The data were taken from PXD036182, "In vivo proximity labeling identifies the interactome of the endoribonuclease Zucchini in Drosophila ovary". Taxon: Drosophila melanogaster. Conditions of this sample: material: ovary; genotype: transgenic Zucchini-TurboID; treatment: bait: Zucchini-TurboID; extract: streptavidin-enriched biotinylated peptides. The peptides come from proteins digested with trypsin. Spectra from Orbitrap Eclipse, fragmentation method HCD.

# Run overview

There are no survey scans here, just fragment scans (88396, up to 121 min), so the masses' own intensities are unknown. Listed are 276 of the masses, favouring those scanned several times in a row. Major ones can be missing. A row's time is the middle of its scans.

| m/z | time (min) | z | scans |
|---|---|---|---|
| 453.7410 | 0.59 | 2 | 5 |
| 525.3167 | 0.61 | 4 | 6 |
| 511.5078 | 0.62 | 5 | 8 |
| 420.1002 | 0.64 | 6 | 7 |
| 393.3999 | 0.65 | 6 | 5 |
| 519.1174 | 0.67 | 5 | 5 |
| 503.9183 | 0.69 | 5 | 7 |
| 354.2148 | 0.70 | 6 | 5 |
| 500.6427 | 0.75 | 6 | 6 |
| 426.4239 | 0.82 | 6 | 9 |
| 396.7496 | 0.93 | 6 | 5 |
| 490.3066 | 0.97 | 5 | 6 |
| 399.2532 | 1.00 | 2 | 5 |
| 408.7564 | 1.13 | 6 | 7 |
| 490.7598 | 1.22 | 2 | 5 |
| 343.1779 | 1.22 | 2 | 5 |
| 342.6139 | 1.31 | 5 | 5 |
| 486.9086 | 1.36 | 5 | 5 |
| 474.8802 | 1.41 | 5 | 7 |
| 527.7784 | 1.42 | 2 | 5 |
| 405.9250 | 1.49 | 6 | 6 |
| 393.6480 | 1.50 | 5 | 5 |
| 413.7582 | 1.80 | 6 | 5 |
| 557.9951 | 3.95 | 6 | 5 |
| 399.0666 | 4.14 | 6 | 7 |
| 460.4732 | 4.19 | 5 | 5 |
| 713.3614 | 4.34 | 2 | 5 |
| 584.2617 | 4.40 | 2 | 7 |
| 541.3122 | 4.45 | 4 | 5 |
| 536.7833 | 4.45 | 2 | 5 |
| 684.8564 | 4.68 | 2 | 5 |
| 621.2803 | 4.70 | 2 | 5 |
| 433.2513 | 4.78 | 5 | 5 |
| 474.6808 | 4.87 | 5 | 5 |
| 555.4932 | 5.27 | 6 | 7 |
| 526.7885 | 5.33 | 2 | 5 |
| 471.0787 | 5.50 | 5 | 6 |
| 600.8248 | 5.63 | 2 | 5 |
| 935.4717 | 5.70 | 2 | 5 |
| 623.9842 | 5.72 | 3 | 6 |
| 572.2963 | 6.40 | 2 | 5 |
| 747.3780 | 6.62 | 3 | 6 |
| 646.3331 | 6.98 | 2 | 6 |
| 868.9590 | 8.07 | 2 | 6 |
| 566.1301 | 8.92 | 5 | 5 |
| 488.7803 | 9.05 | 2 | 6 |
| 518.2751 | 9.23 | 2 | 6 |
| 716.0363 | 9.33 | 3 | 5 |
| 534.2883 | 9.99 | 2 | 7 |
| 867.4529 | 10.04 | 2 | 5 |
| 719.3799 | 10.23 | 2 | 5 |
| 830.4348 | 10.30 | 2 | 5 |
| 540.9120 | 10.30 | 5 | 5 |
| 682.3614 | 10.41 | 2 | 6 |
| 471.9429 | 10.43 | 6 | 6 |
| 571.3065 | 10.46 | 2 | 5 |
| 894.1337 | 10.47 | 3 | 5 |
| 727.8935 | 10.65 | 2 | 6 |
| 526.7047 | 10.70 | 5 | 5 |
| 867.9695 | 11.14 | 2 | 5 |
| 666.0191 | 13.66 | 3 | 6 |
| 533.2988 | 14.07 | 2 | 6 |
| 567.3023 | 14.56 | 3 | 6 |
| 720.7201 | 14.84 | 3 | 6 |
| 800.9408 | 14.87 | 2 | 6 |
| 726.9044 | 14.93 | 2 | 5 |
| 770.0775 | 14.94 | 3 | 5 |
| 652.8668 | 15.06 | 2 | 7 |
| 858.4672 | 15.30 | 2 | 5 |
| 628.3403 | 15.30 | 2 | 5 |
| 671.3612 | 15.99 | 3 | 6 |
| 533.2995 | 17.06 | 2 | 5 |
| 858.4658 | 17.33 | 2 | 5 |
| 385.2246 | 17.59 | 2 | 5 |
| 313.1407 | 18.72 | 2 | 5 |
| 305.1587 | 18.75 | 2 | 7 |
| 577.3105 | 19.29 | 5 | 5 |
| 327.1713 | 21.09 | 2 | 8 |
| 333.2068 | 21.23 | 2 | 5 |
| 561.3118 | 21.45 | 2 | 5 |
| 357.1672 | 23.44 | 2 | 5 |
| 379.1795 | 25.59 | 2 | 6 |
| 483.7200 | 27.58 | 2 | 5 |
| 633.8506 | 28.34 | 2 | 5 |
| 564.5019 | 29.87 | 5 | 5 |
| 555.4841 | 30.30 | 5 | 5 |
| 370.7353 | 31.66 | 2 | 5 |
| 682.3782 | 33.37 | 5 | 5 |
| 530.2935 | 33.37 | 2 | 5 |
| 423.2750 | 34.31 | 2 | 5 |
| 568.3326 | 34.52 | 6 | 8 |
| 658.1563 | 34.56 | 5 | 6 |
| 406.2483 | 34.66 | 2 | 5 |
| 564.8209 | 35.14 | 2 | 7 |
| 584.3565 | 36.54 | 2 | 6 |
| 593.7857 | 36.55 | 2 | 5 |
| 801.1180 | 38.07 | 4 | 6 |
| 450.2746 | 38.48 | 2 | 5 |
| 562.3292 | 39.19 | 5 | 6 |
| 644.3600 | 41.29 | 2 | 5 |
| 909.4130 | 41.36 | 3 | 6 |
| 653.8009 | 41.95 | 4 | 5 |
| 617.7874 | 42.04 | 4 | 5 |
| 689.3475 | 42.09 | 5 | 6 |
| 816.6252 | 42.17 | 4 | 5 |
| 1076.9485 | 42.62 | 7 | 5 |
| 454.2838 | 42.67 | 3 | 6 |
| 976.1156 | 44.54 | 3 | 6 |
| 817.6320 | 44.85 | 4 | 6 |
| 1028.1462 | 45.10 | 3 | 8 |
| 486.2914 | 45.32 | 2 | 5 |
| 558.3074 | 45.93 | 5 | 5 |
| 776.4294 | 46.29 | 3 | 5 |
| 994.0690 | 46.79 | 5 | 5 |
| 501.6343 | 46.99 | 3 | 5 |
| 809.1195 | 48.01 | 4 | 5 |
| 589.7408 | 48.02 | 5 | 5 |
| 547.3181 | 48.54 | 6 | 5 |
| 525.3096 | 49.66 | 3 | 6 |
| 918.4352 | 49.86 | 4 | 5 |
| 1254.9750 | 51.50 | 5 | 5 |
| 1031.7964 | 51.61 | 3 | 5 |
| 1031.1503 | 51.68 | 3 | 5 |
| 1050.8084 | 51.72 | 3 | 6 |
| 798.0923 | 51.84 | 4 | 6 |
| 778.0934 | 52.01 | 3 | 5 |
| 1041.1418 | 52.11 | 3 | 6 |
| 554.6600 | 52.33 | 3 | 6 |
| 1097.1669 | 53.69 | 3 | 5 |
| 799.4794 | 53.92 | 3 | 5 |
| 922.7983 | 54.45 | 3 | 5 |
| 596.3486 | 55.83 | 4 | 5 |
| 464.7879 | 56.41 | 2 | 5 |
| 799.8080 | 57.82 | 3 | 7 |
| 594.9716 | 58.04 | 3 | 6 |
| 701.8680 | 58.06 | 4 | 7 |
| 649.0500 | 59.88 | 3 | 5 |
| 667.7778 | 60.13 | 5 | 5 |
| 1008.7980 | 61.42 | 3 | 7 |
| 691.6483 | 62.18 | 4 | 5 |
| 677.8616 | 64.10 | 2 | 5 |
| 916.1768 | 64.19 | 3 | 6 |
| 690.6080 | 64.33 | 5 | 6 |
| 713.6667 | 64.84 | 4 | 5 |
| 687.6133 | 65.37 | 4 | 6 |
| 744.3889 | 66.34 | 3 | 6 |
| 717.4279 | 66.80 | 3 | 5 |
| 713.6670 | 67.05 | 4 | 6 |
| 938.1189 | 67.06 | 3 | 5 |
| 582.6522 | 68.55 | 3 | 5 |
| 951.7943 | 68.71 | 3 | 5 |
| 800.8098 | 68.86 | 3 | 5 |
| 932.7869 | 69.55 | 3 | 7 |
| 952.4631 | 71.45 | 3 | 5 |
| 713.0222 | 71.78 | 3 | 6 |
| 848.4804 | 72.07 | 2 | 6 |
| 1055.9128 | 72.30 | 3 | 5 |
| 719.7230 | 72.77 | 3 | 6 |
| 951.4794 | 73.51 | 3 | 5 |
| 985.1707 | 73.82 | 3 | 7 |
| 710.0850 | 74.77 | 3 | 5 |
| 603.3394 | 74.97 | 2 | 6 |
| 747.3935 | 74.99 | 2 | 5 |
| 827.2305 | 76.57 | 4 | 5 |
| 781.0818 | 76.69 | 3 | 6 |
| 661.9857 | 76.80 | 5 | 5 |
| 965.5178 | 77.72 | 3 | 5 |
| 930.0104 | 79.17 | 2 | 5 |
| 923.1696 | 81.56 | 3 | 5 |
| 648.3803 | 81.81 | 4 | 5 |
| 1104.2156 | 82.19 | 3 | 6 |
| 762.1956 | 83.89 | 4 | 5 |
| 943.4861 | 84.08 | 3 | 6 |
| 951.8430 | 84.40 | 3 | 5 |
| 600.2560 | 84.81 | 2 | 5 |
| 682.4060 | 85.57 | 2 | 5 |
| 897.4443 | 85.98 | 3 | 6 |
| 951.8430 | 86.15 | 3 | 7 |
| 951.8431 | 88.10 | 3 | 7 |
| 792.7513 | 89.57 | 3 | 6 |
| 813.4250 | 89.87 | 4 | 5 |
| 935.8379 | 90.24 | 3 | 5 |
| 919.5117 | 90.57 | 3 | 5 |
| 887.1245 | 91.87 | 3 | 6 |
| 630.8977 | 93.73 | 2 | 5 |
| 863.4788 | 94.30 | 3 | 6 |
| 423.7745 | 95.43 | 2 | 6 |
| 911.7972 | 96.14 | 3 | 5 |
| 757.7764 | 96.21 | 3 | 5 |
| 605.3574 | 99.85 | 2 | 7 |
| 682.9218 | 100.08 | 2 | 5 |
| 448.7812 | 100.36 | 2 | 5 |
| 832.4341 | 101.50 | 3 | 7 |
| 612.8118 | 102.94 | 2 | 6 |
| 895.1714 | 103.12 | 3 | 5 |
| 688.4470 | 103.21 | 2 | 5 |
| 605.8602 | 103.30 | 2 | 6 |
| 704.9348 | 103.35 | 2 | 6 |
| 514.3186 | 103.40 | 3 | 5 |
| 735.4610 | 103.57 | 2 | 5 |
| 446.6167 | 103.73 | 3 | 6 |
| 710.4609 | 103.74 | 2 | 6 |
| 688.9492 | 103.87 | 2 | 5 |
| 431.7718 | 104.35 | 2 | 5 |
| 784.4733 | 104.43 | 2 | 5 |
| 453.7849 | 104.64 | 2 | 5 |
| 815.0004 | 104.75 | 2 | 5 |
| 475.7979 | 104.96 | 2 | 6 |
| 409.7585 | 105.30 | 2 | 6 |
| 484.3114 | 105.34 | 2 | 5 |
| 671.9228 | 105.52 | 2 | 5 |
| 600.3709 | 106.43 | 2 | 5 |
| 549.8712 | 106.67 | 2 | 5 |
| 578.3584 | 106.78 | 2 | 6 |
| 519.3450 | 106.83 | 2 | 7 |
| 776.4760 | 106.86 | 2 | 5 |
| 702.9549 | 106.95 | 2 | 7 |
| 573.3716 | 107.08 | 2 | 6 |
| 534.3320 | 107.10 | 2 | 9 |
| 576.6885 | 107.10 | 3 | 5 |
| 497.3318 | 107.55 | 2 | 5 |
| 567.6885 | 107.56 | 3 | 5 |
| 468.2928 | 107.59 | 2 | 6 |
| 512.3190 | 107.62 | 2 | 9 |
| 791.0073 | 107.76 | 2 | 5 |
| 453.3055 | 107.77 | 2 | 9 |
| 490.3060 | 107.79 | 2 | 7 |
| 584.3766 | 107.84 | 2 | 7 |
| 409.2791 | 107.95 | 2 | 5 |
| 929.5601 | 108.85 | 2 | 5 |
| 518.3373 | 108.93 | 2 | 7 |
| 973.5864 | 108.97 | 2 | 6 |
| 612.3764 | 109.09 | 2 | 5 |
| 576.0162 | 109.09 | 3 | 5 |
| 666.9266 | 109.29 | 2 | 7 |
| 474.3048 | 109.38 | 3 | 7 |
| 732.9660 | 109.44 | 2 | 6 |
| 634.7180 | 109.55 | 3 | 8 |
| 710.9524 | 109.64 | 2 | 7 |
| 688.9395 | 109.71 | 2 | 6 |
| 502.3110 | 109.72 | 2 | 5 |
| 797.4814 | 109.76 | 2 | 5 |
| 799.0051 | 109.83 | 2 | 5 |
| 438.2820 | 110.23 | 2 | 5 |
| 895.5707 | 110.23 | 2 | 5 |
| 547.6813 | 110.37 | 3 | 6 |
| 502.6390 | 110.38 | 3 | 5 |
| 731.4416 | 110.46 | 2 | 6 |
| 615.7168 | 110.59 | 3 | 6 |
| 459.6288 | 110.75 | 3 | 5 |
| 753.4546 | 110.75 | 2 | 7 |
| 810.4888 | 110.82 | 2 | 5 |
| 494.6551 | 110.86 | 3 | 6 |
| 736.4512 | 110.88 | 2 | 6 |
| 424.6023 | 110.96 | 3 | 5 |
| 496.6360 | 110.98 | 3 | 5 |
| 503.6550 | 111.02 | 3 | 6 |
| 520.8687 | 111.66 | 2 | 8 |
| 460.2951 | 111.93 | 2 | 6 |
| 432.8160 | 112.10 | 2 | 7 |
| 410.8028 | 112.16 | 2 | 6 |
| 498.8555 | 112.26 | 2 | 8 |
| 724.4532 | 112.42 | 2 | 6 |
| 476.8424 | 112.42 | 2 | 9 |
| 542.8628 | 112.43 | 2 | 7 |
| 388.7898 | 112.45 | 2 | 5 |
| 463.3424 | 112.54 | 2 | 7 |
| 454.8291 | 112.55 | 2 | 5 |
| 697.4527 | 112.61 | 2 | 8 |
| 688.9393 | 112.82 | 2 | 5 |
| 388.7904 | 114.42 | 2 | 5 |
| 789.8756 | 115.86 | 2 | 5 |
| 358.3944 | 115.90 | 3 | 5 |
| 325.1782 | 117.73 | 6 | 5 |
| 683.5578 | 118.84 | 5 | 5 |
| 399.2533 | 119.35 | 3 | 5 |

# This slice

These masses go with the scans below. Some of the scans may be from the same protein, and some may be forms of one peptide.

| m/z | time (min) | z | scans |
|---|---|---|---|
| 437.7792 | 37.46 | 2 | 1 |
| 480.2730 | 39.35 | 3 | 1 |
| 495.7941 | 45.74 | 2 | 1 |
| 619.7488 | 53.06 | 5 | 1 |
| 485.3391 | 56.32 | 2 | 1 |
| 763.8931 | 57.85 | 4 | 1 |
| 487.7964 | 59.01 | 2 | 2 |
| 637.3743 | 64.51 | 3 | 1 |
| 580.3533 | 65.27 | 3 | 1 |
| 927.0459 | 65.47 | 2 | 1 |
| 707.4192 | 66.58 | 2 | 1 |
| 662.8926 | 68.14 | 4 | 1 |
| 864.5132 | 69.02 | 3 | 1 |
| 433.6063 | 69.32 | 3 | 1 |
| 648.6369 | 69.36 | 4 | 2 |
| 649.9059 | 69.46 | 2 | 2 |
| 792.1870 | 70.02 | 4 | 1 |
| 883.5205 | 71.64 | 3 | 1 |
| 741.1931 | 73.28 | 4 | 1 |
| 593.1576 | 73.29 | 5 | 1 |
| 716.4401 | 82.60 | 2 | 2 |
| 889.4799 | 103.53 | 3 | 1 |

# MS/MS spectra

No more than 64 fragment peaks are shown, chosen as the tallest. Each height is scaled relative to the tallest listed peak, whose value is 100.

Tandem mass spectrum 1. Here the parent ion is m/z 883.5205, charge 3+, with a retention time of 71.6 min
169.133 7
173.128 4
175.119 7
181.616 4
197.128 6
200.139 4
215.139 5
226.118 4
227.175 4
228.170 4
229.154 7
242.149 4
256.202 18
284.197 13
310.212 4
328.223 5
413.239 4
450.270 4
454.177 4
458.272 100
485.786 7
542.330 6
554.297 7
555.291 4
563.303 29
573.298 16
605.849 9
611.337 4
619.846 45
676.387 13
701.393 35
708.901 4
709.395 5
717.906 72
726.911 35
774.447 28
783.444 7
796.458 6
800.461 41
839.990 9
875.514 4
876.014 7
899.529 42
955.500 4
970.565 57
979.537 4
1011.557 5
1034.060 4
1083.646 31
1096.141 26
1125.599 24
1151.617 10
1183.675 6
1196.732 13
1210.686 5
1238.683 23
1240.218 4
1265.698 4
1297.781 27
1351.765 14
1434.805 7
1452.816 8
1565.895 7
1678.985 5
Plausible peptides:
#1 [+57.0215]-ILENLRGGTNIITLLAVVKDPVSR (30%)
#2 ILE[+57.0215]NLRGGTNIITLLAVVKDPVSR (10%)
The site of the modification is ambiguous.
Protein: Casein kinase II subunit alpha (CkIIalpha, P08181), if the peptide is right
Fragment assignments for the leading candidate: 169.13 internal PV-CO; 175.12 y(1); 197.13 internal PV; 215.14 internal IT; 227.18 internal II; 228.17 internal VK; 256.20 a(2); 284.20 b(2); 310.21 internal IIT-H2O; 328.22 internal IIT; 413.24 b(3); 450.27 y(8)++; 458.27 y(4); 485.79 y(9)++; 542.33 y(10)++; 554.30 b(10)-H2O++; 555.29 y(5)-H2O; 563.30 b(10)++; 573.30 y(5); 611.34 b(11)-NH3++; 619.85 b(11)++; 676.39 b(12)++; 701.39 y(6); 717.91 b(13)-H2O++; 726.91 b(13)++; 774.45 b(14)-H2O++; 796.46 b(6); 800.46 y(7); 839.99 b(15)++; 875.51 b(16)++; 876.01 b(16)++ isotope; 899.53 y(8); 970.57 y(9); 1011.56 b(9); 1083.65 y(10); 1096.14 b(20)++; 1125.60 b(10); 1196.73 y(11); 1210.69 a(11); 1238.68 b(11); 1297.78 y(12); 1351.77 b(12); 1434.81 b(13)-H2O; 1452.82 b(13); 1565.90 b(14); 1678.99 b(15)

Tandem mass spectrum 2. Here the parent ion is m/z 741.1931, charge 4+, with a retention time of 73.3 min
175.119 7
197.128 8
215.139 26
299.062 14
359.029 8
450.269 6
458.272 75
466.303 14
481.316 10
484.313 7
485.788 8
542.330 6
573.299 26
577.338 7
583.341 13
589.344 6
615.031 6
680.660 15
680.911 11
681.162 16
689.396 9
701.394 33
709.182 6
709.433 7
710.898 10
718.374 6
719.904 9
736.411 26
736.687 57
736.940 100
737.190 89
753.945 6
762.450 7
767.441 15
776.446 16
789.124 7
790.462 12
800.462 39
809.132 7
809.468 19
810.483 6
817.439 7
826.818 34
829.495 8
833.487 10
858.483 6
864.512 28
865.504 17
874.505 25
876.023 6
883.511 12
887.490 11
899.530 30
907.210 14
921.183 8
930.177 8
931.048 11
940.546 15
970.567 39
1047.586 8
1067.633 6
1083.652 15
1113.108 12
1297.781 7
Plausible peptides:
#1 EIKILENLRGGTNIITLLAVVKDPVSR (99%)
Protein: Casein kinase II subunit alpha (CkIIalpha, P08181)
Fragment assignments: 175.12 y(1); 197.13 internal PV; 215.14 a(2); 450.27 y(8)++; 458.27 y(4); 466.30 b(4)-H2O; 484.31 b(4); 485.79 y(9)++; 542.33 y(10)++; 573.30 y(5); 589.34 b(16)+++; 680.66 y(25)++++; 680.91 y(25)++++ isotope; 681.16 y(25)++++ 2nd isotope; 701.39 y(6); 710.90 b(13)-H2O++; 719.90 b(13)++; 736.69 p-H2O++++; 736.94 p-NH3++++; 737.19 p-NH3++++ isotope; 767.44 b(14)-H2O++; 776.45 b(14)++; 789.12 y(22)+++; 800.46 y(7); 826.82 y(23)+++; 864.51 y(24)+++; 874.51 b(16)-H2O++; 883.51 b(16)++; 899.53 y(8); 907.21 y(25)+++; 931.05 b(17)-H2O++; 970.57 y(9); 1083.65 y(10); 1297.78 y(12)

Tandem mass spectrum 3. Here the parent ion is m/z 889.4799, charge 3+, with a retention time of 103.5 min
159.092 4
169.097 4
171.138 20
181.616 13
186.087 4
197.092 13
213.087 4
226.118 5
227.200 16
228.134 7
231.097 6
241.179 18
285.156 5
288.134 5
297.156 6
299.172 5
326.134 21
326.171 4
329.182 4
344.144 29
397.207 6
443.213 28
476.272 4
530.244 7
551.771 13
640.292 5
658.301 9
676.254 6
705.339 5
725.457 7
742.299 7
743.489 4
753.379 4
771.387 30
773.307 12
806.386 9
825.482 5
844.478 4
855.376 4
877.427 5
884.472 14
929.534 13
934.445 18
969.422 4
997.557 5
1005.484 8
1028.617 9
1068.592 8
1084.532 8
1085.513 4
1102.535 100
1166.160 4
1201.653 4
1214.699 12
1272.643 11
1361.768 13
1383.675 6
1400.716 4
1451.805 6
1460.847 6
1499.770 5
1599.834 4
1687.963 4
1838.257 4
Plausible peptides:
#1 [+42.0106]-ATEVSQLLLAVVQGIPAGATNDDLTK (99%)
Protein: DNA-directed RNA polymerase III subunit RPC6 (Polr3F, Q9VD25)
Fragment assignments: 169.10 internal PA; 186.09 internal QG; 197.09 b(2)-H2O; 213.09 internal TE-H2O; 226.12 internal PAG; 228.13 internal VQ; 231.10 internal TE; 285.16 internal VQG; 297.16 internal PAGA; 299.17 internal QGI; 326.13 b(3)-H2O; 329.18 internal SQL; 344.14 b(3); 443.21 b(4); 476.27 y(4); 530.24 b(5); 551.77 y(11)++; 640.29 b(6)-H2O; 658.30 b(6); 705.34 y(6); 753.38 b(7)-H2O; 771.39 b(7); 806.39 y(7); 877.43 y(8); 884.47 b(8); 934.45 y(9); 997.56 b(9); 1005.48 y(10); 1068.59 b(10); 1084.53 y(11)-H2O; 1085.51 y(11)-NH3; 1102.54 y(11); 1272.64 y(13); 1383.68 y(14)-NH3; 1451.81 b(14); 1499.77 y(15)

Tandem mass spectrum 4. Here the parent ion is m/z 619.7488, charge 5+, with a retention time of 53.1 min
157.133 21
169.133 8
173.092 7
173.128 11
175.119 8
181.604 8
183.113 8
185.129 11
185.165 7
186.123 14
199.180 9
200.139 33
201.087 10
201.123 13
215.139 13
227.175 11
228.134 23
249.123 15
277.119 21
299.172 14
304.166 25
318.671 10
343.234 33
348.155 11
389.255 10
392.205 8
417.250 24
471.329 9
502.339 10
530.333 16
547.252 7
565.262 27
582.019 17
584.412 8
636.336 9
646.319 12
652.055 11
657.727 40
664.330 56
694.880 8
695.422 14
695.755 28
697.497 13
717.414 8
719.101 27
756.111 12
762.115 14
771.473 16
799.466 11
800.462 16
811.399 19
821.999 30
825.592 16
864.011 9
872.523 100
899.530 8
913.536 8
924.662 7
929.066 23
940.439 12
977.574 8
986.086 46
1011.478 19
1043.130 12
Plausible peptides:
#1 GKYSEVFEAINITTTEKC[+57.0215]VVKILKPVK (99%)
Protein: Casein kinase II subunit alpha (CkIIalpha, P08181)
Fragment assignments: 157.13 internal AI-CO; 173.09 internal EA-CO; 185.13 internal AI; 186.12 b(2); 199.18 internal IL-CO; 200.14 internal IN-CO; 201.09 internal EA; 215.14 internal IT; 227.18 internal IL; 228.13 internal IN; 249.12 internal FE-CO; 277.12 internal FE; 299.17 internal AIN; 343.23 y(3); 348.16 internal FEA; 471.33 y(4); 547.25 b(5)-H2O; 565.26 b(5); 582.02 y(15)+++; 584.41 y(5); 636.34 a(6); 646.32 b(6)-H2O; 657.73 y(17)+++; 664.33 b(6); 695.42 y(18)+++; 695.76 y(18)+++ isotope; 697.50 y(6); 719.10 y(19)+++; 762.12 y(20)+++; 771.47 y(13)++; 811.40 b(7); 822.00 y(14)++; 825.59 y(7); 864.01 y(15)-NH3++; 872.52 y(15)++; 924.66 y(8); 929.07 y(16)++; 940.44 b(8); 977.57 y(17)-NH3++; 986.09 y(17)++; 1011.48 b(9)

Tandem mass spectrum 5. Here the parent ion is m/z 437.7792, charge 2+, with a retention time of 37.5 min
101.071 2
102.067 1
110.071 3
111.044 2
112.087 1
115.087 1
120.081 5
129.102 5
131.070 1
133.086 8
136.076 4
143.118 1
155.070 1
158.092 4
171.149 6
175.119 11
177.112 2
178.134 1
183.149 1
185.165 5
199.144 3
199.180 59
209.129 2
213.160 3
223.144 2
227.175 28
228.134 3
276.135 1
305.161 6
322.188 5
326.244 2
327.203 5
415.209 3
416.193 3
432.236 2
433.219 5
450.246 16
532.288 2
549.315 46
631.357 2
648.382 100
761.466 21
Plausible peptides:
#1 LLVVQFR (99%)
Protein: Proteasome assembly chaperone 2 (Dmel\CG12321, Q9VEC2)
Fragment assignments: 101.07 imm. Q; 112.09 imm. R-NH3; 120.08 imm. F; 158.09 y(1)-NH3; 171.15 internal VV-CO; 175.12 y(1); 185.17 internal LV-CO; 199.14 internal VV; 199.18 a(2); 213.16 internal LV; 227.18 b(2); 228.13 internal VQ; 276.14 internal QF; 305.16 y(2)-NH3; 322.19 y(2); 326.24 b(3); 327.20 internal VVQ; 432.24 y(3)-H2O; 433.22 y(3)-NH3; 450.25 y(3); 532.29 y(4)-NH3; 549.32 y(4); 631.36 y(5)-NH3; 648.38 y(5); 761.47 y(6)

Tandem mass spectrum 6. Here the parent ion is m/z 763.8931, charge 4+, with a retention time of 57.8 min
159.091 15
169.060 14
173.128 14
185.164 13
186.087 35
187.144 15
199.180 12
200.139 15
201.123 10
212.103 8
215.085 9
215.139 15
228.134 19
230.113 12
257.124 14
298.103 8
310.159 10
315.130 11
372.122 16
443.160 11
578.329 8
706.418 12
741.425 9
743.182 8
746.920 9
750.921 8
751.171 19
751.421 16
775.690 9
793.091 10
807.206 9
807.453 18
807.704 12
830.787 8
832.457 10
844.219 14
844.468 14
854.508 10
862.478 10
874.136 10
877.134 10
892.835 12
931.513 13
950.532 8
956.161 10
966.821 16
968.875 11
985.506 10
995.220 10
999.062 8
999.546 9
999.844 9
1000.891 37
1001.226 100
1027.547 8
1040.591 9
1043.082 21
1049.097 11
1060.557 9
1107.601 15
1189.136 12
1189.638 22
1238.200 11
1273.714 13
Plausible peptides:
#1 VSSC[+57.0215]ELYEGTEDKLLVVQFRAPWVAR (60%)
Protein: Proteasome assembly chaperone 2 (Dmel\CG12321, Q9VEC2), if the peptide is right
Fragment assignments: 159.09 imm. W; 793.09 y(20)+++; 830.79 y(21)+++; 956.16 y(24)+++; 1043.08 y(18)++; 1107.60 y(19)++; 1189.14 y(20)++; 1189.64 y(20)++ isotope

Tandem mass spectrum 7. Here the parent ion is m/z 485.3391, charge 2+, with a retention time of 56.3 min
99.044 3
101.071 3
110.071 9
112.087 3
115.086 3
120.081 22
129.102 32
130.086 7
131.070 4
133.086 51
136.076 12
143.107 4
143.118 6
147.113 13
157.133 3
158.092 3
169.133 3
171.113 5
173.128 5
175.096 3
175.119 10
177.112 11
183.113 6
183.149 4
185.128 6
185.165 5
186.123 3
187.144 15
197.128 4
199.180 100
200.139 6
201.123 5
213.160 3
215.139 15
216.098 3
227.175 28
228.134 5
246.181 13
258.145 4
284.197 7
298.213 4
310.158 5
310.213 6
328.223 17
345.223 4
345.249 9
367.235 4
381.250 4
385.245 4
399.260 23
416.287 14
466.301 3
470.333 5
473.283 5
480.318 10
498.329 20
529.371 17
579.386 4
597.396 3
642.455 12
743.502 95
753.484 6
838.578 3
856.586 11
Plausible peptides:
#1 IITLLAVVK (99%)
Protein: Casein kinase II subunit alpha (CkIIalpha, P08181)
Fragment assignments: 129.10 y(1)-H2O; 130.09 y(1)-NH3; 143.12 internal AV-CO; 147.11 y(1); 157.13 internal LA-CO; 171.11 internal AV; 185.13 internal LA; 187.14 internal IT-CO; 197.13 internal IT-H2O; 199.18 a(2); 215.14 internal IT; 227.18 b(2); 246.18 y(2); 284.20 internal LAV; 298.21 internal LLA; 310.21 b(3)-H2O; 328.22 b(3); 345.25 y(3); 399.26 y(4)-NH3; 416.29 y(4); 529.37 y(5); 642.46 y(6); 743.50 y(7); 838.58 y(8)-H2O; 856.59 y(8)

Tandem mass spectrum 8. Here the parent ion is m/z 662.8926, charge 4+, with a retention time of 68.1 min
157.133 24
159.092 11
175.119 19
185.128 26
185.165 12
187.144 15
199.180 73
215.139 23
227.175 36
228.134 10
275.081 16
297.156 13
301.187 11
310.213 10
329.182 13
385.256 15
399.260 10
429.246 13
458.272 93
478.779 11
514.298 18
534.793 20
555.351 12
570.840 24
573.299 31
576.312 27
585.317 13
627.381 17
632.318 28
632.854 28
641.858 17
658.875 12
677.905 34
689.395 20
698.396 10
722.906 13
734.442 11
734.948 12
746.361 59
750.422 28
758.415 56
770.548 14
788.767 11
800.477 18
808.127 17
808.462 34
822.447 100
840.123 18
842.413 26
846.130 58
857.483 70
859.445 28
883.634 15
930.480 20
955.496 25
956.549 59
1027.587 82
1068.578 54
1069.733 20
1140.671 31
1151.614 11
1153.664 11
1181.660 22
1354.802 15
Against scan 2, this peptide measures about 313.20 Da lighter. Shared peaks include that scan's y(1), y(4) and y(5).
Plausible peptides:
#1 ILENLRGGTNIITLLAVVK[+57.0215]DPVSR (90%)
Protein: Casein kinase II subunit alpha (CkIIalpha, P08181)
Fragment assignments: 157.13 internal LA-CO; 175.12 y(1); 185.13 internal LA; 187.14 internal IT-CO; 199.18 a(2); 215.14 internal IT; 227.18 b(2); 228.13 internal NL; 329.18 internal TNI; 399.26 internal TLLA; 429.25 y(7)++; 458.27 y(4); 478.78 y(8)++; 514.30 y(9)++; 534.79 b(10)++; 570.84 y(10)++; 573.30 y(5); 627.38 y(11)++; 677.91 y(12)++; 698.40 b(13)++; 734.44 y(13)++; 734.95 y(13)++ isotope; 758.42 y(6); 808.13 y(22)+++; 808.46 y(22)+++ isotope; 857.48 y(7); 956.55 y(8); 1027.59 y(9); 1068.58 b(10); 1140.67 y(10); 1153.66 a(11); 1181.66 b(11); 1354.80 y(12)

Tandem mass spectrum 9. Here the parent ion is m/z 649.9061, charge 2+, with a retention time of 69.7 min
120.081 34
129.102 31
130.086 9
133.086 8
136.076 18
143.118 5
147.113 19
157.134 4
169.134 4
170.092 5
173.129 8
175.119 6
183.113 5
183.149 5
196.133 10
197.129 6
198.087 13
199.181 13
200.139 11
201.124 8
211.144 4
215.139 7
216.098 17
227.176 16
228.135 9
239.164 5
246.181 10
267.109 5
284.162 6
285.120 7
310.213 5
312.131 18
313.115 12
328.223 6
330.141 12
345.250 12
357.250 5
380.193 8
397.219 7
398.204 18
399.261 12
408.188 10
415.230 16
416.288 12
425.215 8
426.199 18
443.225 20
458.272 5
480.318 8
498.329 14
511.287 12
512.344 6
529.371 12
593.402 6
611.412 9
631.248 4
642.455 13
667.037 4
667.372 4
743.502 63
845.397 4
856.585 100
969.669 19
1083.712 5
Compared with scan 7, this peptide measures about 329.13 Da heavier. The peaks in common include that scan's y(1), y(2), y(3), y(4), y(5), y(6), y(7) and y(8).
Plausible peptides:
#1 GGTNIITLLAVVK (99%)
Protein: Casein kinase II subunit alpha (CkIIalpha, P08181)
Fragment assignments: 129.10 y(1)-H2O; 130.09 y(1)-NH3; 147.11 y(1); 197.13 internal IT-H2O; 198.09 b(3)-H2O; 199.18 internal II-CO; 200.14 internal NI-CO; 215.14 internal IT; 216.10 b(3); 227.18 internal II; 228.14 internal NI; 246.18 y(2); 312.13 b(4)-H2O; 313.12 b(4)-NH3; 328.22 y(3)-NH3; 330.14 b(4); 345.25 y(3); 399.26 y(4)-NH3; 415.23 a(5); 416.29 y(4); 425.22 b(5)-H2O; 426.20 b(5)-NH3; 443.23 b(5); 512.34 y(5)-NH3; 529.37 y(5); 642.46 y(6); 743.50 y(7); 856.59 y(8); 969.67 y(9); 1083.71 y(10)

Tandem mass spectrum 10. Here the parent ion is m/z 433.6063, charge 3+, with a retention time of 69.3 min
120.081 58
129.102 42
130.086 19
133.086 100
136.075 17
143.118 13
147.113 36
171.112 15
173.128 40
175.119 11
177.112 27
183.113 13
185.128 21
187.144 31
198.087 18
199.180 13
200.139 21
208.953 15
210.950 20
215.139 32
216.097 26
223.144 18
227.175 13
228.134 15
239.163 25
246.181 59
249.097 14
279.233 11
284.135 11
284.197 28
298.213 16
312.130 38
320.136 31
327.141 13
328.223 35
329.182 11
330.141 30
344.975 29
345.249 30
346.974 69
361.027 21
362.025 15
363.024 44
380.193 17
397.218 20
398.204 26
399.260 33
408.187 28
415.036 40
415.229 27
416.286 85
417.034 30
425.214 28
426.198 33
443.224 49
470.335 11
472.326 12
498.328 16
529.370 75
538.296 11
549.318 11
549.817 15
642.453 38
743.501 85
The same neutral mass as scan 9, at another charge and at about the same time. Shared peaks include scan 9's b(5), y(1), y(2), y(3), y(4), y(5), y(6) and y(7).
Plausible peptides:
#1 GGTNIITLLAVVK (99%)
Protein: Casein kinase II subunit alpha (CkIIalpha, P08181)
Fragment assignments: 129.10 y(1)-H2O; 130.09 y(1)-NH3; 143.12 internal AV-CO; 147.11 y(1); 171.11 internal AV; 173.13 y(3)++; 185.13 internal LA; 187.14 internal IT-CO; 198.09 b(3)-H2O; 199.18 internal II-CO; 200.14 internal NI-CO; 215.14 internal IT; 216.10 b(3); 227.18 internal II; 228.13 internal NI; 246.18 y(2); 284.20 internal LAV; 298.21 internal LLA; 312.13 b(4)-H2O; 328.22 y(3)-NH3; 329.18 internal TNI; 330.14 b(4); 345.25 y(3); 399.26 y(4)-NH3; 415.23 a(5); 416.29 y(4); 425.21 b(5)-H2O; 426.20 b(5)-NH3; 443.22 b(5); 529.37 y(5); 538.30 b(6)-H2O; 642.45 y(6); 743.50 y(7)

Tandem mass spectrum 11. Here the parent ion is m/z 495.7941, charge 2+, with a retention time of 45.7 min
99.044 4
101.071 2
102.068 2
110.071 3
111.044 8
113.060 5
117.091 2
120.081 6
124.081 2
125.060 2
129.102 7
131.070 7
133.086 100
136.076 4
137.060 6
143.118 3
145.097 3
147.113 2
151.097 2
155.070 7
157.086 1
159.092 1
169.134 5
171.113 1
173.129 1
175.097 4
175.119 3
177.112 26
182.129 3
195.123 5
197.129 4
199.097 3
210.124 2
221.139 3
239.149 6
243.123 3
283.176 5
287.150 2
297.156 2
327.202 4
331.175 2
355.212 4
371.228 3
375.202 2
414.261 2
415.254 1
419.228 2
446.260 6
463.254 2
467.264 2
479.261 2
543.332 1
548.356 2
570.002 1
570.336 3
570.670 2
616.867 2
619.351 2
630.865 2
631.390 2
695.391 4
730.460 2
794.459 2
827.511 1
Plausible peptides:
#1 VPVM[+15.9949]LLFR (90%)
Protein: Proteasome assembly chaperone 2 (Dmel\CG12321, Q9VEC2)
Fragment assignments: 120.08 imm. F; 169.13 a(2); 175.12 y(1); 197.13 b(2); 414.26 y(7)-CH4SO++; 446.26 y(7)++; 548.36 y(4); 631.39 y(5)-CH4SO; 695.39 y(5); 730.46 y(6)-CH4SO; 794.46 y(6); 827.51 y(7)-CH4SO

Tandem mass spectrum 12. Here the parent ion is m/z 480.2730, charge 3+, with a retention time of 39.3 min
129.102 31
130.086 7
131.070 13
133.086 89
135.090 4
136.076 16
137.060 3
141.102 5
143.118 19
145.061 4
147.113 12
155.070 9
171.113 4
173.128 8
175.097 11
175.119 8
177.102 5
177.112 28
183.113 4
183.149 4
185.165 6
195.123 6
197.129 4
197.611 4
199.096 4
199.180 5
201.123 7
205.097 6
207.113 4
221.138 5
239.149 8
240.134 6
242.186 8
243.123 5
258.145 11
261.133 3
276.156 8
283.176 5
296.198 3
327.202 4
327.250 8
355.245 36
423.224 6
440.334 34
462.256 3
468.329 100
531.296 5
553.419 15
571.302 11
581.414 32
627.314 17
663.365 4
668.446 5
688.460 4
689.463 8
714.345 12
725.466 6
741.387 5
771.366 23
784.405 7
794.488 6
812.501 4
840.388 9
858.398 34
Plausible peptides:
#1 RVVILSGSFGFEK (99%)
Protein: Proteasome assembly chaperone 2 (Dmel\CG12321, Q9VEC2)
Fragment assignments: 129.10 y(1)-H2O; 130.09 y(1)-NH3; 145.06 internal SG; 147.11 y(1); 173.13 internal LS-CO; 177.10 internal FG-CO; 183.11 internal LS-H2O; 201.12 internal LS; 205.10 internal FG; 239.15 b(2)-NH3; 258.15 y(2)-H2O; 276.16 y(2); 327.25 a(3); 355.25 b(3); 423.22 y(3); 440.33 a(4); 468.33 b(4); 553.42 a(5); 581.41 b(5); 627.31 y(5); 668.45 b(6); 714.35 y(6); 725.47 b(7); 771.37 y(7); 794.49 b(8)-H2O; 812.50 b(8); 840.39 y(8)-H2O; 858.40 y(8)

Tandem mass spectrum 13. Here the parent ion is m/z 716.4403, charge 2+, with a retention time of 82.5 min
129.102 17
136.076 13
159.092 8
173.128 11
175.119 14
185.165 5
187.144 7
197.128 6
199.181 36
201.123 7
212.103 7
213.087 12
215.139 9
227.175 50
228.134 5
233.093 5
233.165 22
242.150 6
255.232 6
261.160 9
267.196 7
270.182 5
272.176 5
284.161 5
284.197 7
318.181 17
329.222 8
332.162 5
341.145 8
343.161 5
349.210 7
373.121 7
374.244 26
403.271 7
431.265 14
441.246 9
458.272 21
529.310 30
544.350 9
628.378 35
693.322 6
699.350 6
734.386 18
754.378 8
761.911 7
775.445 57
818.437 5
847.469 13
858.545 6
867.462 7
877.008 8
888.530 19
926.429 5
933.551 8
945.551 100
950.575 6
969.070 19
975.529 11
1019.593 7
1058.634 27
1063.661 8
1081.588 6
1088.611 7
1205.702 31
Plausible peptides:
#1 LIFIGLFVAPSVR (99%)
Protein: Phosphatidylserine synthase (Pss, Q9VPD3)
Fragment assignments: 175.12 y(1); 199.18 a(2); 227.18 b(2); 233.17 internal IF-CO; 261.16 internal IF; 284.16 internal PSV; 284.20 internal IGL; 318.18 internal FIG; 374.24 b(3); 431.27 internal IFIG; 441.25 y(4)-NH3; 458.27 y(4); 529.31 y(5); 544.35 b(5); 628.38 y(6); 775.45 y(7); 888.53 y(8); 945.55 y(9); 1058.63 y(10); 1205.70 y(11)

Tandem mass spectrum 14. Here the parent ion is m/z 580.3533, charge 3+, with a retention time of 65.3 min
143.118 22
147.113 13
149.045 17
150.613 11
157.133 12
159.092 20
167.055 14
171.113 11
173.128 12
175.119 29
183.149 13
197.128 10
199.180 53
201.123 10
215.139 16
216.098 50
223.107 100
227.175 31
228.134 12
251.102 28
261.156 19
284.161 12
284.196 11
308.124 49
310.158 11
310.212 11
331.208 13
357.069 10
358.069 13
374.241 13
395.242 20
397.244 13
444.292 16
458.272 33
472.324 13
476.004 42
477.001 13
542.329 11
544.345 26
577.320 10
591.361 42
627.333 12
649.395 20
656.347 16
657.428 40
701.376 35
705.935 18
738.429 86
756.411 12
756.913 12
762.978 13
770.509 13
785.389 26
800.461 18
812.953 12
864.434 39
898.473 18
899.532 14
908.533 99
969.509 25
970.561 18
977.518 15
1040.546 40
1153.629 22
Relative to scan 2, the neutral mass is about 1222.71 Da lighter. Recurring here: that scan's y(1), y(4), y(7), y(8), y(9) and y(10)++.
Plausible peptides:
#1 TNIITLLAVVKDPVSR (90%)
Protein: Casein kinase II subunit alpha (CkIIalpha, P08181)
Fragment assignments: 175.12 y(1); 216.10 b(2); 458.27 y(4); 542.33 y(10)++; 649.40 y(12)++; 705.94 y(13)++; 800.46 y(7); 899.53 y(8); 970.56 y(9)

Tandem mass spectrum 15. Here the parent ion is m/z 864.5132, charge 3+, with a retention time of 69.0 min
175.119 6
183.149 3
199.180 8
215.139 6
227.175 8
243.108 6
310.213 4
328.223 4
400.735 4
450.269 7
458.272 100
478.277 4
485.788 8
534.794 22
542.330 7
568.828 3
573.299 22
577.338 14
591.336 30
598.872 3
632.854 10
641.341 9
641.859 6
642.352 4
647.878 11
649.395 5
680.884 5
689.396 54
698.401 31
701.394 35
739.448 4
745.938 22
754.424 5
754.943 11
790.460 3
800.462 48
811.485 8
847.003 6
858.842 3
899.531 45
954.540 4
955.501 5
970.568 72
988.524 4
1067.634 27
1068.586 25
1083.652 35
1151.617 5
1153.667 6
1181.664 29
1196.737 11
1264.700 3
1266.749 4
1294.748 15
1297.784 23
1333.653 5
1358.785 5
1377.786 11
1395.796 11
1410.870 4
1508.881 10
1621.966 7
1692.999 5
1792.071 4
Relative to scan 8, the neutral mass is about 57.02 Da lighter. Shared peaks include scan 8's b(2), b(10), b(10)++, b(11), b(13)++, y(1), y(4) and y(5). Shifted by that mass, divided by the ion's charge: that scan's y(6) to 701.39, y(7) to 800.46, y(7)++ to 400.74, y(8) to 899.53, y(8)++ to 450.27.
Plausible peptides:
#1 ILENLRGGTNIITLLAVVKDPVSR (99%)
Protein: Casein kinase II subunit alpha (CkIIalpha, P08181)
Fragment assignments: 175.12 y(1); 199.18 a(2); 215.14 internal IT; 227.18 b(2); 328.22 a(3); 400.74 y(7)++; 450.27 y(8)++; 458.27 y(4); 485.79 y(9)++; 534.79 b(10)++; 542.33 y(10)++; 573.30 y(5); 591.34 b(11)++; 598.87 y(11)++; 647.88 b(12)++; 649.40 y(12)++; 689.40 b(13)-H2O++; 698.40 b(13)++; 701.39 y(6); 739.45 b(6); 745.94 b(14)-H2O++; 754.94 b(14)++; 800.46 y(7); 811.49 b(15)++; 847.00 b(16)++; 858.84 p-NH3+++; 899.53 y(8); 954.54 b(9); 970.57 y(9); 1067.63 b(20)++; 1068.59 b(10); 1083.65 y(10); 1153.67 a(11); 1181.66 b(11); 1196.74 y(11); 1266.75 a(12); 1294.75 b(12); 1297.78 y(12); 1377.79 b(13)-H2O; 1395.80 b(13); 1410.87 y(13); 1508.88 b(14); 1621.97 b(15); 1693.00 b(16); 1792.07 b(17)

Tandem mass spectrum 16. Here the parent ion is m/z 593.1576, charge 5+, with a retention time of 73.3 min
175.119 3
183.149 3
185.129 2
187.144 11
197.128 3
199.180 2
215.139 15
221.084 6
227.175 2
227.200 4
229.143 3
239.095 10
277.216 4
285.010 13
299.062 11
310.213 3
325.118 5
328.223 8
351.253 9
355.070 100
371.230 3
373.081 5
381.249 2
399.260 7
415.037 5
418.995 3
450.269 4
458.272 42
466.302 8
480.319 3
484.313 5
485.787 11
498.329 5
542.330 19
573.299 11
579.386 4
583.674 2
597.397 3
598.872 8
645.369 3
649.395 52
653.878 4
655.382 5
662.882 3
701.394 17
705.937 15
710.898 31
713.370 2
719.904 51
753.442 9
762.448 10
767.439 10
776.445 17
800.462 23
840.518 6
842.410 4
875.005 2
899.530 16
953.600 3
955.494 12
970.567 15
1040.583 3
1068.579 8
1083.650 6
Same neutral mass as scan 2, in a different charge state and at about the same time. Shared peaks include scan 2's y(6), y(7), y(8), y(8)++, y(9), y(9)++, y(10) and y(10)++.
Plausible peptides:
#1 EIKILENLRGGTNIITLLAVVKDPVSR (99%)
Protein: Casein kinase II subunit alpha (CkIIalpha, P08181)
Fragment assignments: 175.12 y(1); 185.13 internal LA; 197.13 internal PV; 199.18 internal IL-CO; 215.14 a(2); 227.18 internal IL; 310.21 internal IIT-H2O; 328.22 internal IIT; 371.23 b(3); 399.26 internal TLLA; 450.27 y(8)++; 458.27 y(4); 466.30 b(4)-H2O; 484.31 b(4); 485.79 y(9)++; 542.33 y(10)++; 573.30 y(5); 579.39 b(5)-H2O; 597.40 b(5); 598.87 y(11)++; 649.40 y(12)++; 653.88 b(12)-H2O++; 662.88 b(12)++; 701.39 y(6); 705.94 y(13)++; 710.90 b(13)-H2O++; 719.90 b(13)++; 767.44 b(14)-H2O++; 776.45 b(14)++; 800.46 y(7); 875.01 b(16)-NH3++; 899.53 y(8); 970.57 y(9); 1083.65 y(10)

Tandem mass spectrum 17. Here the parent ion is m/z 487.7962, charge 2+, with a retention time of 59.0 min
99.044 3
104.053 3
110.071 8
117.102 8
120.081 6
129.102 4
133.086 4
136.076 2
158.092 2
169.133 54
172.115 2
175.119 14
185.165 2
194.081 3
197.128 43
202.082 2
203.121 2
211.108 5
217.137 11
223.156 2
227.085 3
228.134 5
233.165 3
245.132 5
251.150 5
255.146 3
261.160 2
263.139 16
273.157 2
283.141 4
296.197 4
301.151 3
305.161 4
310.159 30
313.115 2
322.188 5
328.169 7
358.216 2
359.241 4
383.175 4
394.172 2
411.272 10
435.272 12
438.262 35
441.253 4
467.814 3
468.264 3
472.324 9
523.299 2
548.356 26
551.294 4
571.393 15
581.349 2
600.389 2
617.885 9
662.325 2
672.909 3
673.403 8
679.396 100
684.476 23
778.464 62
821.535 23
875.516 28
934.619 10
Against scan 11, this peptide measures about 16.00 Da lighter. Shared peaks include that scan's b(2), y(1) and y(4). Moved by the same mass, divided by the ion's charge: that scan's y(5) to 679.40, y(6) to 778.46, y(7)++ to 438.26.
Plausible peptides:
#1 VPVMLLFR (99%)
Protein: Proteasome assembly chaperone 2 (Dmel\CG12321, Q9VEC2)
Fragment assignments: 104.05 imm. M; 120.08 imm. F; 158.09 y(1)-NH3; 169.13 a(2); 175.12 y(1); 197.13 b(2); 217.14 internal ML-CO; 233.17 internal LF-CO; 245.13 internal ML; 261.16 internal LF; 296.20 b(3); 305.16 y(2)-NH3; 322.19 y(2); 328.17 internal PVM; 358.22 internal MLL; 435.27 y(3); 438.26 y(7)++; 441.25 internal PVML; 548.36 y(4); 679.40 y(5); 778.46 y(6); 875.52 y(7)
Probably mixed in: VQGGSVLHLVLALR [z=3] - 228.13 b(2); 359.24 y(3); 472.32 y(4); 571.39 y(5); 684.48 y(6); 821.54 y(7); 934.62 y(8)

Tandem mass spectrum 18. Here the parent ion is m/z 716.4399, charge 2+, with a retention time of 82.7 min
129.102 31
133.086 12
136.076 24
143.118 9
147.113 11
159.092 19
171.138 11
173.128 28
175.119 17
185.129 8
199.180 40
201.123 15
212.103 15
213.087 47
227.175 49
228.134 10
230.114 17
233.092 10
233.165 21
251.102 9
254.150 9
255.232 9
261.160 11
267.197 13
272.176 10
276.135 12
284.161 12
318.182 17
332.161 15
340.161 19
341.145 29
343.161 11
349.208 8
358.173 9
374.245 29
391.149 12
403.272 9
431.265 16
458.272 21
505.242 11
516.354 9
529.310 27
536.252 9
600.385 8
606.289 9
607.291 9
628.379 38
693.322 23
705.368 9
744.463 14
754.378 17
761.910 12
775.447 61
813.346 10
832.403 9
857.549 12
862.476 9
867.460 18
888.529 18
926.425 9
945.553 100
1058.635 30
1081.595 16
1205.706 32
The same precursor as scan 13 and at about the same time. Recurring here: that scan's y(4), y(5), y(6), y(7), y(8), y(9), y(10) and y(11).
Plausible peptides:
#1 LIFIGLFVAPSVR (99%)
Protein: Phosphatidylserine synthase (Pss, Q9VPD3)
Fragment assignments: 175.12 y(1); 199.18 a(2); 227.18 b(2); 284.16 internal PSV; 318.18 internal FIG; 374.25 b(3); 431.27 internal IFIG; 458.27 y(4); 529.31 y(5); 628.38 y(6); 775.45 y(7); 888.53 y(8); 945.55 y(9); 1058.64 y(10); 1205.71 y(11)

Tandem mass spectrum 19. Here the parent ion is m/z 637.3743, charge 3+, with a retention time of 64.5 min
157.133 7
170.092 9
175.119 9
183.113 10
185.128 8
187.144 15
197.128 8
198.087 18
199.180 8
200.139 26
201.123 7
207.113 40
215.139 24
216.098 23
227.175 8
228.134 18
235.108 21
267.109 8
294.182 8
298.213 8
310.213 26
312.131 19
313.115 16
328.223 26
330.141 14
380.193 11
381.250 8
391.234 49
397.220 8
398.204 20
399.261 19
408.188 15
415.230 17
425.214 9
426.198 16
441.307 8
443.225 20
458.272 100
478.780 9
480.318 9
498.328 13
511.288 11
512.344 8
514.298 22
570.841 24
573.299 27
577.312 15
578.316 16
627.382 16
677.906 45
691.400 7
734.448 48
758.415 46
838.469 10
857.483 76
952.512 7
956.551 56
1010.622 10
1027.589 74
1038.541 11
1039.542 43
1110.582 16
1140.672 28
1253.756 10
Compared with scan 9, this peptide measures about 611.30 Da heavier. Shared peaks include scan 9's b(3), b(4) and b(5). Shifted by that mass: scan 9's y(1) to 758.42 (y(6) here), y(2) to 857.48 (y(7) here), y(3) to 956.55 (y(8) here), y(4) to 1027.59 (y(9) here), y(5) to 1140.67 (y(10) here).
Plausible peptides:
#1 GGTNIITLLAVVK[+57.0215]DPVSR (90%)
Protein: Casein kinase II subunit alpha (CkIIalpha, P08181)
Fragment assignments: 157.13 internal LA-CO; 175.12 y(1); 185.13 internal LA; 187.14 internal IT-CO; 197.13 internal PV; 198.09 b(3)-H2O; 199.18 internal II-CO; 200.14 internal NI-CO; 215.14 internal IT; 216.10 b(3); 227.18 internal II; 228.13 internal NI; 298.21 internal LLA; 310.21 internal IIT-H2O; 312.13 b(4)-H2O; 313.12 b(4)-NH3; 328.22 internal IIT; 330.14 b(4); 398.20 internal K[+57.0215]DP; 399.26 internal TLLA; 415.23 a(5); 425.21 b(5)-H2O; 426.20 b(5)-NH3; 441.31 internal IITL; 443.23 b(5); 458.27 y(4); 478.78 y(8)++; 514.30 y(9)++; 570.84 y(10)++; 573.30 y(5); 627.38 y(11)++; 677.91 y(12)++; 734.45 y(13)++; 758.42 y(6); 857.48 y(7); 956.55 y(8); 1027.59 y(9); 1140.67 y(10); 1253.76 y(11)

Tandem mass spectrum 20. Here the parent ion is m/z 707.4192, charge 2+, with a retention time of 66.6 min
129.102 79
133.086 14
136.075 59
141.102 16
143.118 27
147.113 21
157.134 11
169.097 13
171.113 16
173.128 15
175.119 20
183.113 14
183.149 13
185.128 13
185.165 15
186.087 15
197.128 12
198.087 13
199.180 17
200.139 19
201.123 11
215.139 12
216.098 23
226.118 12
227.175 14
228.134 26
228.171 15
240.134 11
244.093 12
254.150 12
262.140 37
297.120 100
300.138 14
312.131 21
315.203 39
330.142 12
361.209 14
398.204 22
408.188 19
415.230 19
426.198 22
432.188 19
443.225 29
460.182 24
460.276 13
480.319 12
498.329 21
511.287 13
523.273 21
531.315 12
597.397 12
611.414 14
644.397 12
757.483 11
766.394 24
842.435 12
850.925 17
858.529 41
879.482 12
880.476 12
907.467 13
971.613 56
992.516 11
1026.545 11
Compared with scan 9, this peptide measures about 115.03 Da heavier. Recurring here: scan 9's b(3), b(4) and b(5). Moved by the same mass: scan 9's y(1) to 262.14 (y(2) here), y(2) to 361.21 (y(3) here), y(3) to 460.28 (y(4) here), y(4) to 531.32 (y(5) here), y(5) to 644.40 (y(6) here).
Plausible peptides:
#1 GGTNIITLLAVVKD (99%)
Protein: Casein kinase II subunit alpha (CkIIalpha, P08181)
Fragment assignments: 198.09 b(3)-H2O; 216.10 b(3); 262.14 y(2); 312.13 b(4)-H2O; 330.14 b(4); 361.21 y(3); 415.23 a(5); 426.20 b(5)-NH3; 443.23 b(5); 460.28 y(4); 531.32 y(5); 644.40 y(6); 757.48 y(7); 858.53 y(8); 971.61 y(9)

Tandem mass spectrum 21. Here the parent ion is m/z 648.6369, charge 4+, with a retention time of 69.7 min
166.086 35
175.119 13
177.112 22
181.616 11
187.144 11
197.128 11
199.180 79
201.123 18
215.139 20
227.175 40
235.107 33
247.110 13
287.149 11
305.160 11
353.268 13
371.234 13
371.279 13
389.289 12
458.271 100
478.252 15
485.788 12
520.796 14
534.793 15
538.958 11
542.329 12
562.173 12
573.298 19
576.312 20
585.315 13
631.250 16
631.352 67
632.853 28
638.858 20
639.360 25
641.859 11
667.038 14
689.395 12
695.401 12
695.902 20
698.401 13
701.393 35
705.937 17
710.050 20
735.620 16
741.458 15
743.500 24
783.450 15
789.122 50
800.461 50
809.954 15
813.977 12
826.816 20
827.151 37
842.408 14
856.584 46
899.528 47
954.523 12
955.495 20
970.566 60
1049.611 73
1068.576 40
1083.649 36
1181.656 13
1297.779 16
Same neutral mass as scan 15, at another charge. Shared peaks include scan 15's y(6), y(7), y(8), y(9), y(9)++, y(10), y(10)++ and y(12).
Plausible peptides:
#1 ILENLRGGTNIITLLAVVKDPVSR (99%)
Protein: Casein kinase II subunit alpha (CkIIalpha, P08181)
Fragment assignments: 175.12 y(1); 187.14 internal IT-CO; 197.13 internal PV; 199.18 a(2); 215.14 internal IT; 227.18 b(2); 458.27 y(4); 485.79 y(9)++; 534.79 b(10)++; 542.33 y(10)++; 573.30 y(5); 639.36 b(12)-NH3++; 689.40 b(13)-H2O++; 698.40 b(13)++; 701.39 y(6); 705.94 y(13)++; 789.12 y(22)+++; 800.46 y(7); 826.82 y(23)+++; 827.15 y(23)+++ isotope; 899.53 y(8); 970.57 y(9); 1068.58 b(10); 1083.65 y(10); 1181.66 b(11); 1297.78 y(12)

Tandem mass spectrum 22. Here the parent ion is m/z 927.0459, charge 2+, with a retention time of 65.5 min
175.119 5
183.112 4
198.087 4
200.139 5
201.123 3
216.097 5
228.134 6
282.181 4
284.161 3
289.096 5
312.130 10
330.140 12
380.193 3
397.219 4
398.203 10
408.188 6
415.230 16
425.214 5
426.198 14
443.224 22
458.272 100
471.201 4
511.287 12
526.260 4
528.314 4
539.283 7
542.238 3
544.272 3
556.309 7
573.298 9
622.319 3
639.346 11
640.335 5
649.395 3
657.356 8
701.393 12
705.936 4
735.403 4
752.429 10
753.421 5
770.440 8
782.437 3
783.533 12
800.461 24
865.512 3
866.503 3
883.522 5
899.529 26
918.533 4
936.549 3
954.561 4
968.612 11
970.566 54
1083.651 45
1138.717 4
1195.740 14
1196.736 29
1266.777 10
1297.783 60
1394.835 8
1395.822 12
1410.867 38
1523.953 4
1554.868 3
Relative to scan 19, the neutral mass is about 57.02 Da lighter. Recurring here: that scan's b(3), b(4), b(5), y(1), y(4) and y(5). Moved by the same mass: scan 19's y(6) to 701.39, y(7) to 800.46, y(8) to 899.53, y(9) to 970.57, y(10) to 1083.65.
Plausible peptides:
#1 GGTNIITLLAVVKDPVSR (99%)
Protein: Casein kinase II subunit alpha (CkIIalpha, P08181)
Fragment assignments: 175.12 y(1); 198.09 b(3)-H2O; 200.14 internal NI-CO; 216.10 b(3); 228.13 internal NI; 284.16 internal PVS; 312.13 b(4)-H2O; 330.14 b(4); 415.23 a(5); 425.21 b(5)-H2O; 426.20 b(5)-NH3; 443.22 b(5); 458.27 y(4); 528.31 a(6); 539.28 b(6)-NH3; 556.31 b(6); 573.30 y(5); 639.35 b(7)-H2O; 640.34 b(7)-NH3; 649.40 y(12)++; 657.36 b(7); 701.39 y(6); 705.94 y(13)++; 752.43 b(8)-H2O; 770.44 b(8); 800.46 y(7); 865.51 b(9)-H2O; 866.50 b(9)-NH3; 883.52 b(9); 899.53 y(8); 918.53 p-NH3++; 936.55 b(10)-H2O; 954.56 b(10); 970.57 y(9); 1083.65 y(10); 1196.74 y(11); 1297.78 y(12); 1395.82 b(14); 1410.87 y(13); 1523.95 y(14)
Probably mixed in: VTVC[+57.0215]GAAGGIGQPLSLLLK [z=2] - 201.12 b(2); 783.53 y(7); 968.61 y(9); 1138.72 y(11); 1195.74 y(12); 1266.78 y(13); 1394.84 y(15); 1554.87 y(16)

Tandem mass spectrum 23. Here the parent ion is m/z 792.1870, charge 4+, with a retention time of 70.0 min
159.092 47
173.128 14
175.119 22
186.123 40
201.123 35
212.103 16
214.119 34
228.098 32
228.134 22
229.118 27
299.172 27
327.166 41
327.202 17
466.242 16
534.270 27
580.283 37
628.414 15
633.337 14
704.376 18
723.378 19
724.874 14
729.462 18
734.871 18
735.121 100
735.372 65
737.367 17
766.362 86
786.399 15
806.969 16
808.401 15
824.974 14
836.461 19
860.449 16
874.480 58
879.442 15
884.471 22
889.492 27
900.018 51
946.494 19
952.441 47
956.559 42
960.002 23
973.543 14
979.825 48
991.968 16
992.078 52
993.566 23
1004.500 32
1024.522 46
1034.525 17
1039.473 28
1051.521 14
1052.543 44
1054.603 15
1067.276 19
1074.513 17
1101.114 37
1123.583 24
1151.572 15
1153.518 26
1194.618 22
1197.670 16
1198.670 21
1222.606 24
Plausible peptides:
#1 ILHGSTNLESMALSVQC[+57.0215]LLRLQRVDLAK (90%)
Protein: Coatomer subunit epsilon (epsilonCOP, Q9Y0Y5)
Fragment assignments: 201.12 y(2)-NH3; 723.38 b(7); 806.97 y(13)++; 836.46 b(8); 900.02 y(15)++; 956.56 y(16)++; 992.08 y(17)++; 1034.53 b(19)++; 1052.54 b(10); 1101.11 y(19)++
Probably mixed in: IDFPRPMFFANSWWNYQR [z=3] - 175.12 y(1); 229.12 b(2); 466.24 y(3); 580.28 y(4); 766.36 y(5); 952.44 y(6); 1004.50 b(8); 1039.47 y(7); 1151.57 b(9); 1153.52 y(8); 1222.61 b(10)

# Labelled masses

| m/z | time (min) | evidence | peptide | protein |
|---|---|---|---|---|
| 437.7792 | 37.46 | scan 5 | LLVVQFR | Proteasome assembly chaperone 2 (Q9VEC2) |
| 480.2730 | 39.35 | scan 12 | RVVILSGSFGFEK | Proteasome assembly chaperone 2 (Q9VEC2) |
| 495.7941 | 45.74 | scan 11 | VPVM[+15.9949]LLFR | Proteasome assembly chaperone 2 (Q9VEC2) |
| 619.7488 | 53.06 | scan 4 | GKYSEVFEAINITTTEKC[+57.0215]VVKILKPVK | CkIIalpha |
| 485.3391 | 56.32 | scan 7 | IITLLAVVK | CkIIalpha |
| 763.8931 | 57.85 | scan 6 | VSSC[+57.0215]ELYEGTEDKLLVVQFRAPWVAR (uncertain) | Proteasome assembly chaperone 2 (Q9VEC2), if the peptide is right |
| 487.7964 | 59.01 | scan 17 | VPVMLLFR | Proteasome assembly chaperone 2 (Q9VEC2) |
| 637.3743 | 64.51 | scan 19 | GGTNIITLLAVVK[+57.0215]DPVSR | CkIIalpha |
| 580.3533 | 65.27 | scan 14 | TNIITLLAVVKDPVSR | CkIIalpha |
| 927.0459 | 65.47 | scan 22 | GGTNIITLLAVVKDPVSR | CkIIalpha |
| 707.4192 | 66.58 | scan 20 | GGTNIITLLAVVKD | CkIIalpha |
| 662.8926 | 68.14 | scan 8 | ILENLRGGTNIITLLAVVK[+57.0215]DPVSR | CkIIalpha |
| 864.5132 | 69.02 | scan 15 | ILENLRGGTNIITLLAVVKDPVSR | CkIIalpha |
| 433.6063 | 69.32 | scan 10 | GGTNIITLLAVVK | CkIIalpha |
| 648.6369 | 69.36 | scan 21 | ILENLRGGTNIITLLAVVKDPVSR | CkIIalpha |
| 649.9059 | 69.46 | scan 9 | GGTNIITLLAVVK | CkIIalpha |
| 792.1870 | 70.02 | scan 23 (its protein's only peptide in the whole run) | ILHGSTNLESMALSVQC[+57.0215]LLRLQRVDLAK | epsilonCOP (rests on one peptide) |
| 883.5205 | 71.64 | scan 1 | [+57.0215]-ILENLRGGTNIITLLAVVKDPVSR (only a guess) | CkIIalpha, if the peptide is right |
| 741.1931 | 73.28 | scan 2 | EIKILENLRGGTNIITLLAVVKDPVSR | CkIIalpha |
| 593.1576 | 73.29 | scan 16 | EIKILENLRGGTNIITLLAVVKDPVSR | CkIIalpha |
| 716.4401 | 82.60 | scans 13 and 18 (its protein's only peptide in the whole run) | LIFIGLFVAPSVR | Pss (rests on one peptide) |
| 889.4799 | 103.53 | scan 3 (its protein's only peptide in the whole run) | [+42.0106]-ATEVSQLLLAVVQGIPAGATNDDLTK | Polr3F (rests on one peptide) |

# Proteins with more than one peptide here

- Scans 2, 4, 7, 8, 9, 10, 14, 15, 16, 19, 20, 21 and 22: 8 peptides of Casein kinase II subunit alpha (CkIIalpha, P08181). These scans cover residues 46-72 and 79-105 of its 336 residues. Scan 1 may belong here too.
- Scans 5, 11, 12 and 17: 3 peptides of Proteasome assembly chaperone 2 (Dmel\CG12321, Q9VEC2). These scans cover residues 83-89, 113-125 and 183-190 of its 247 residues. Scan 6 may belong here too.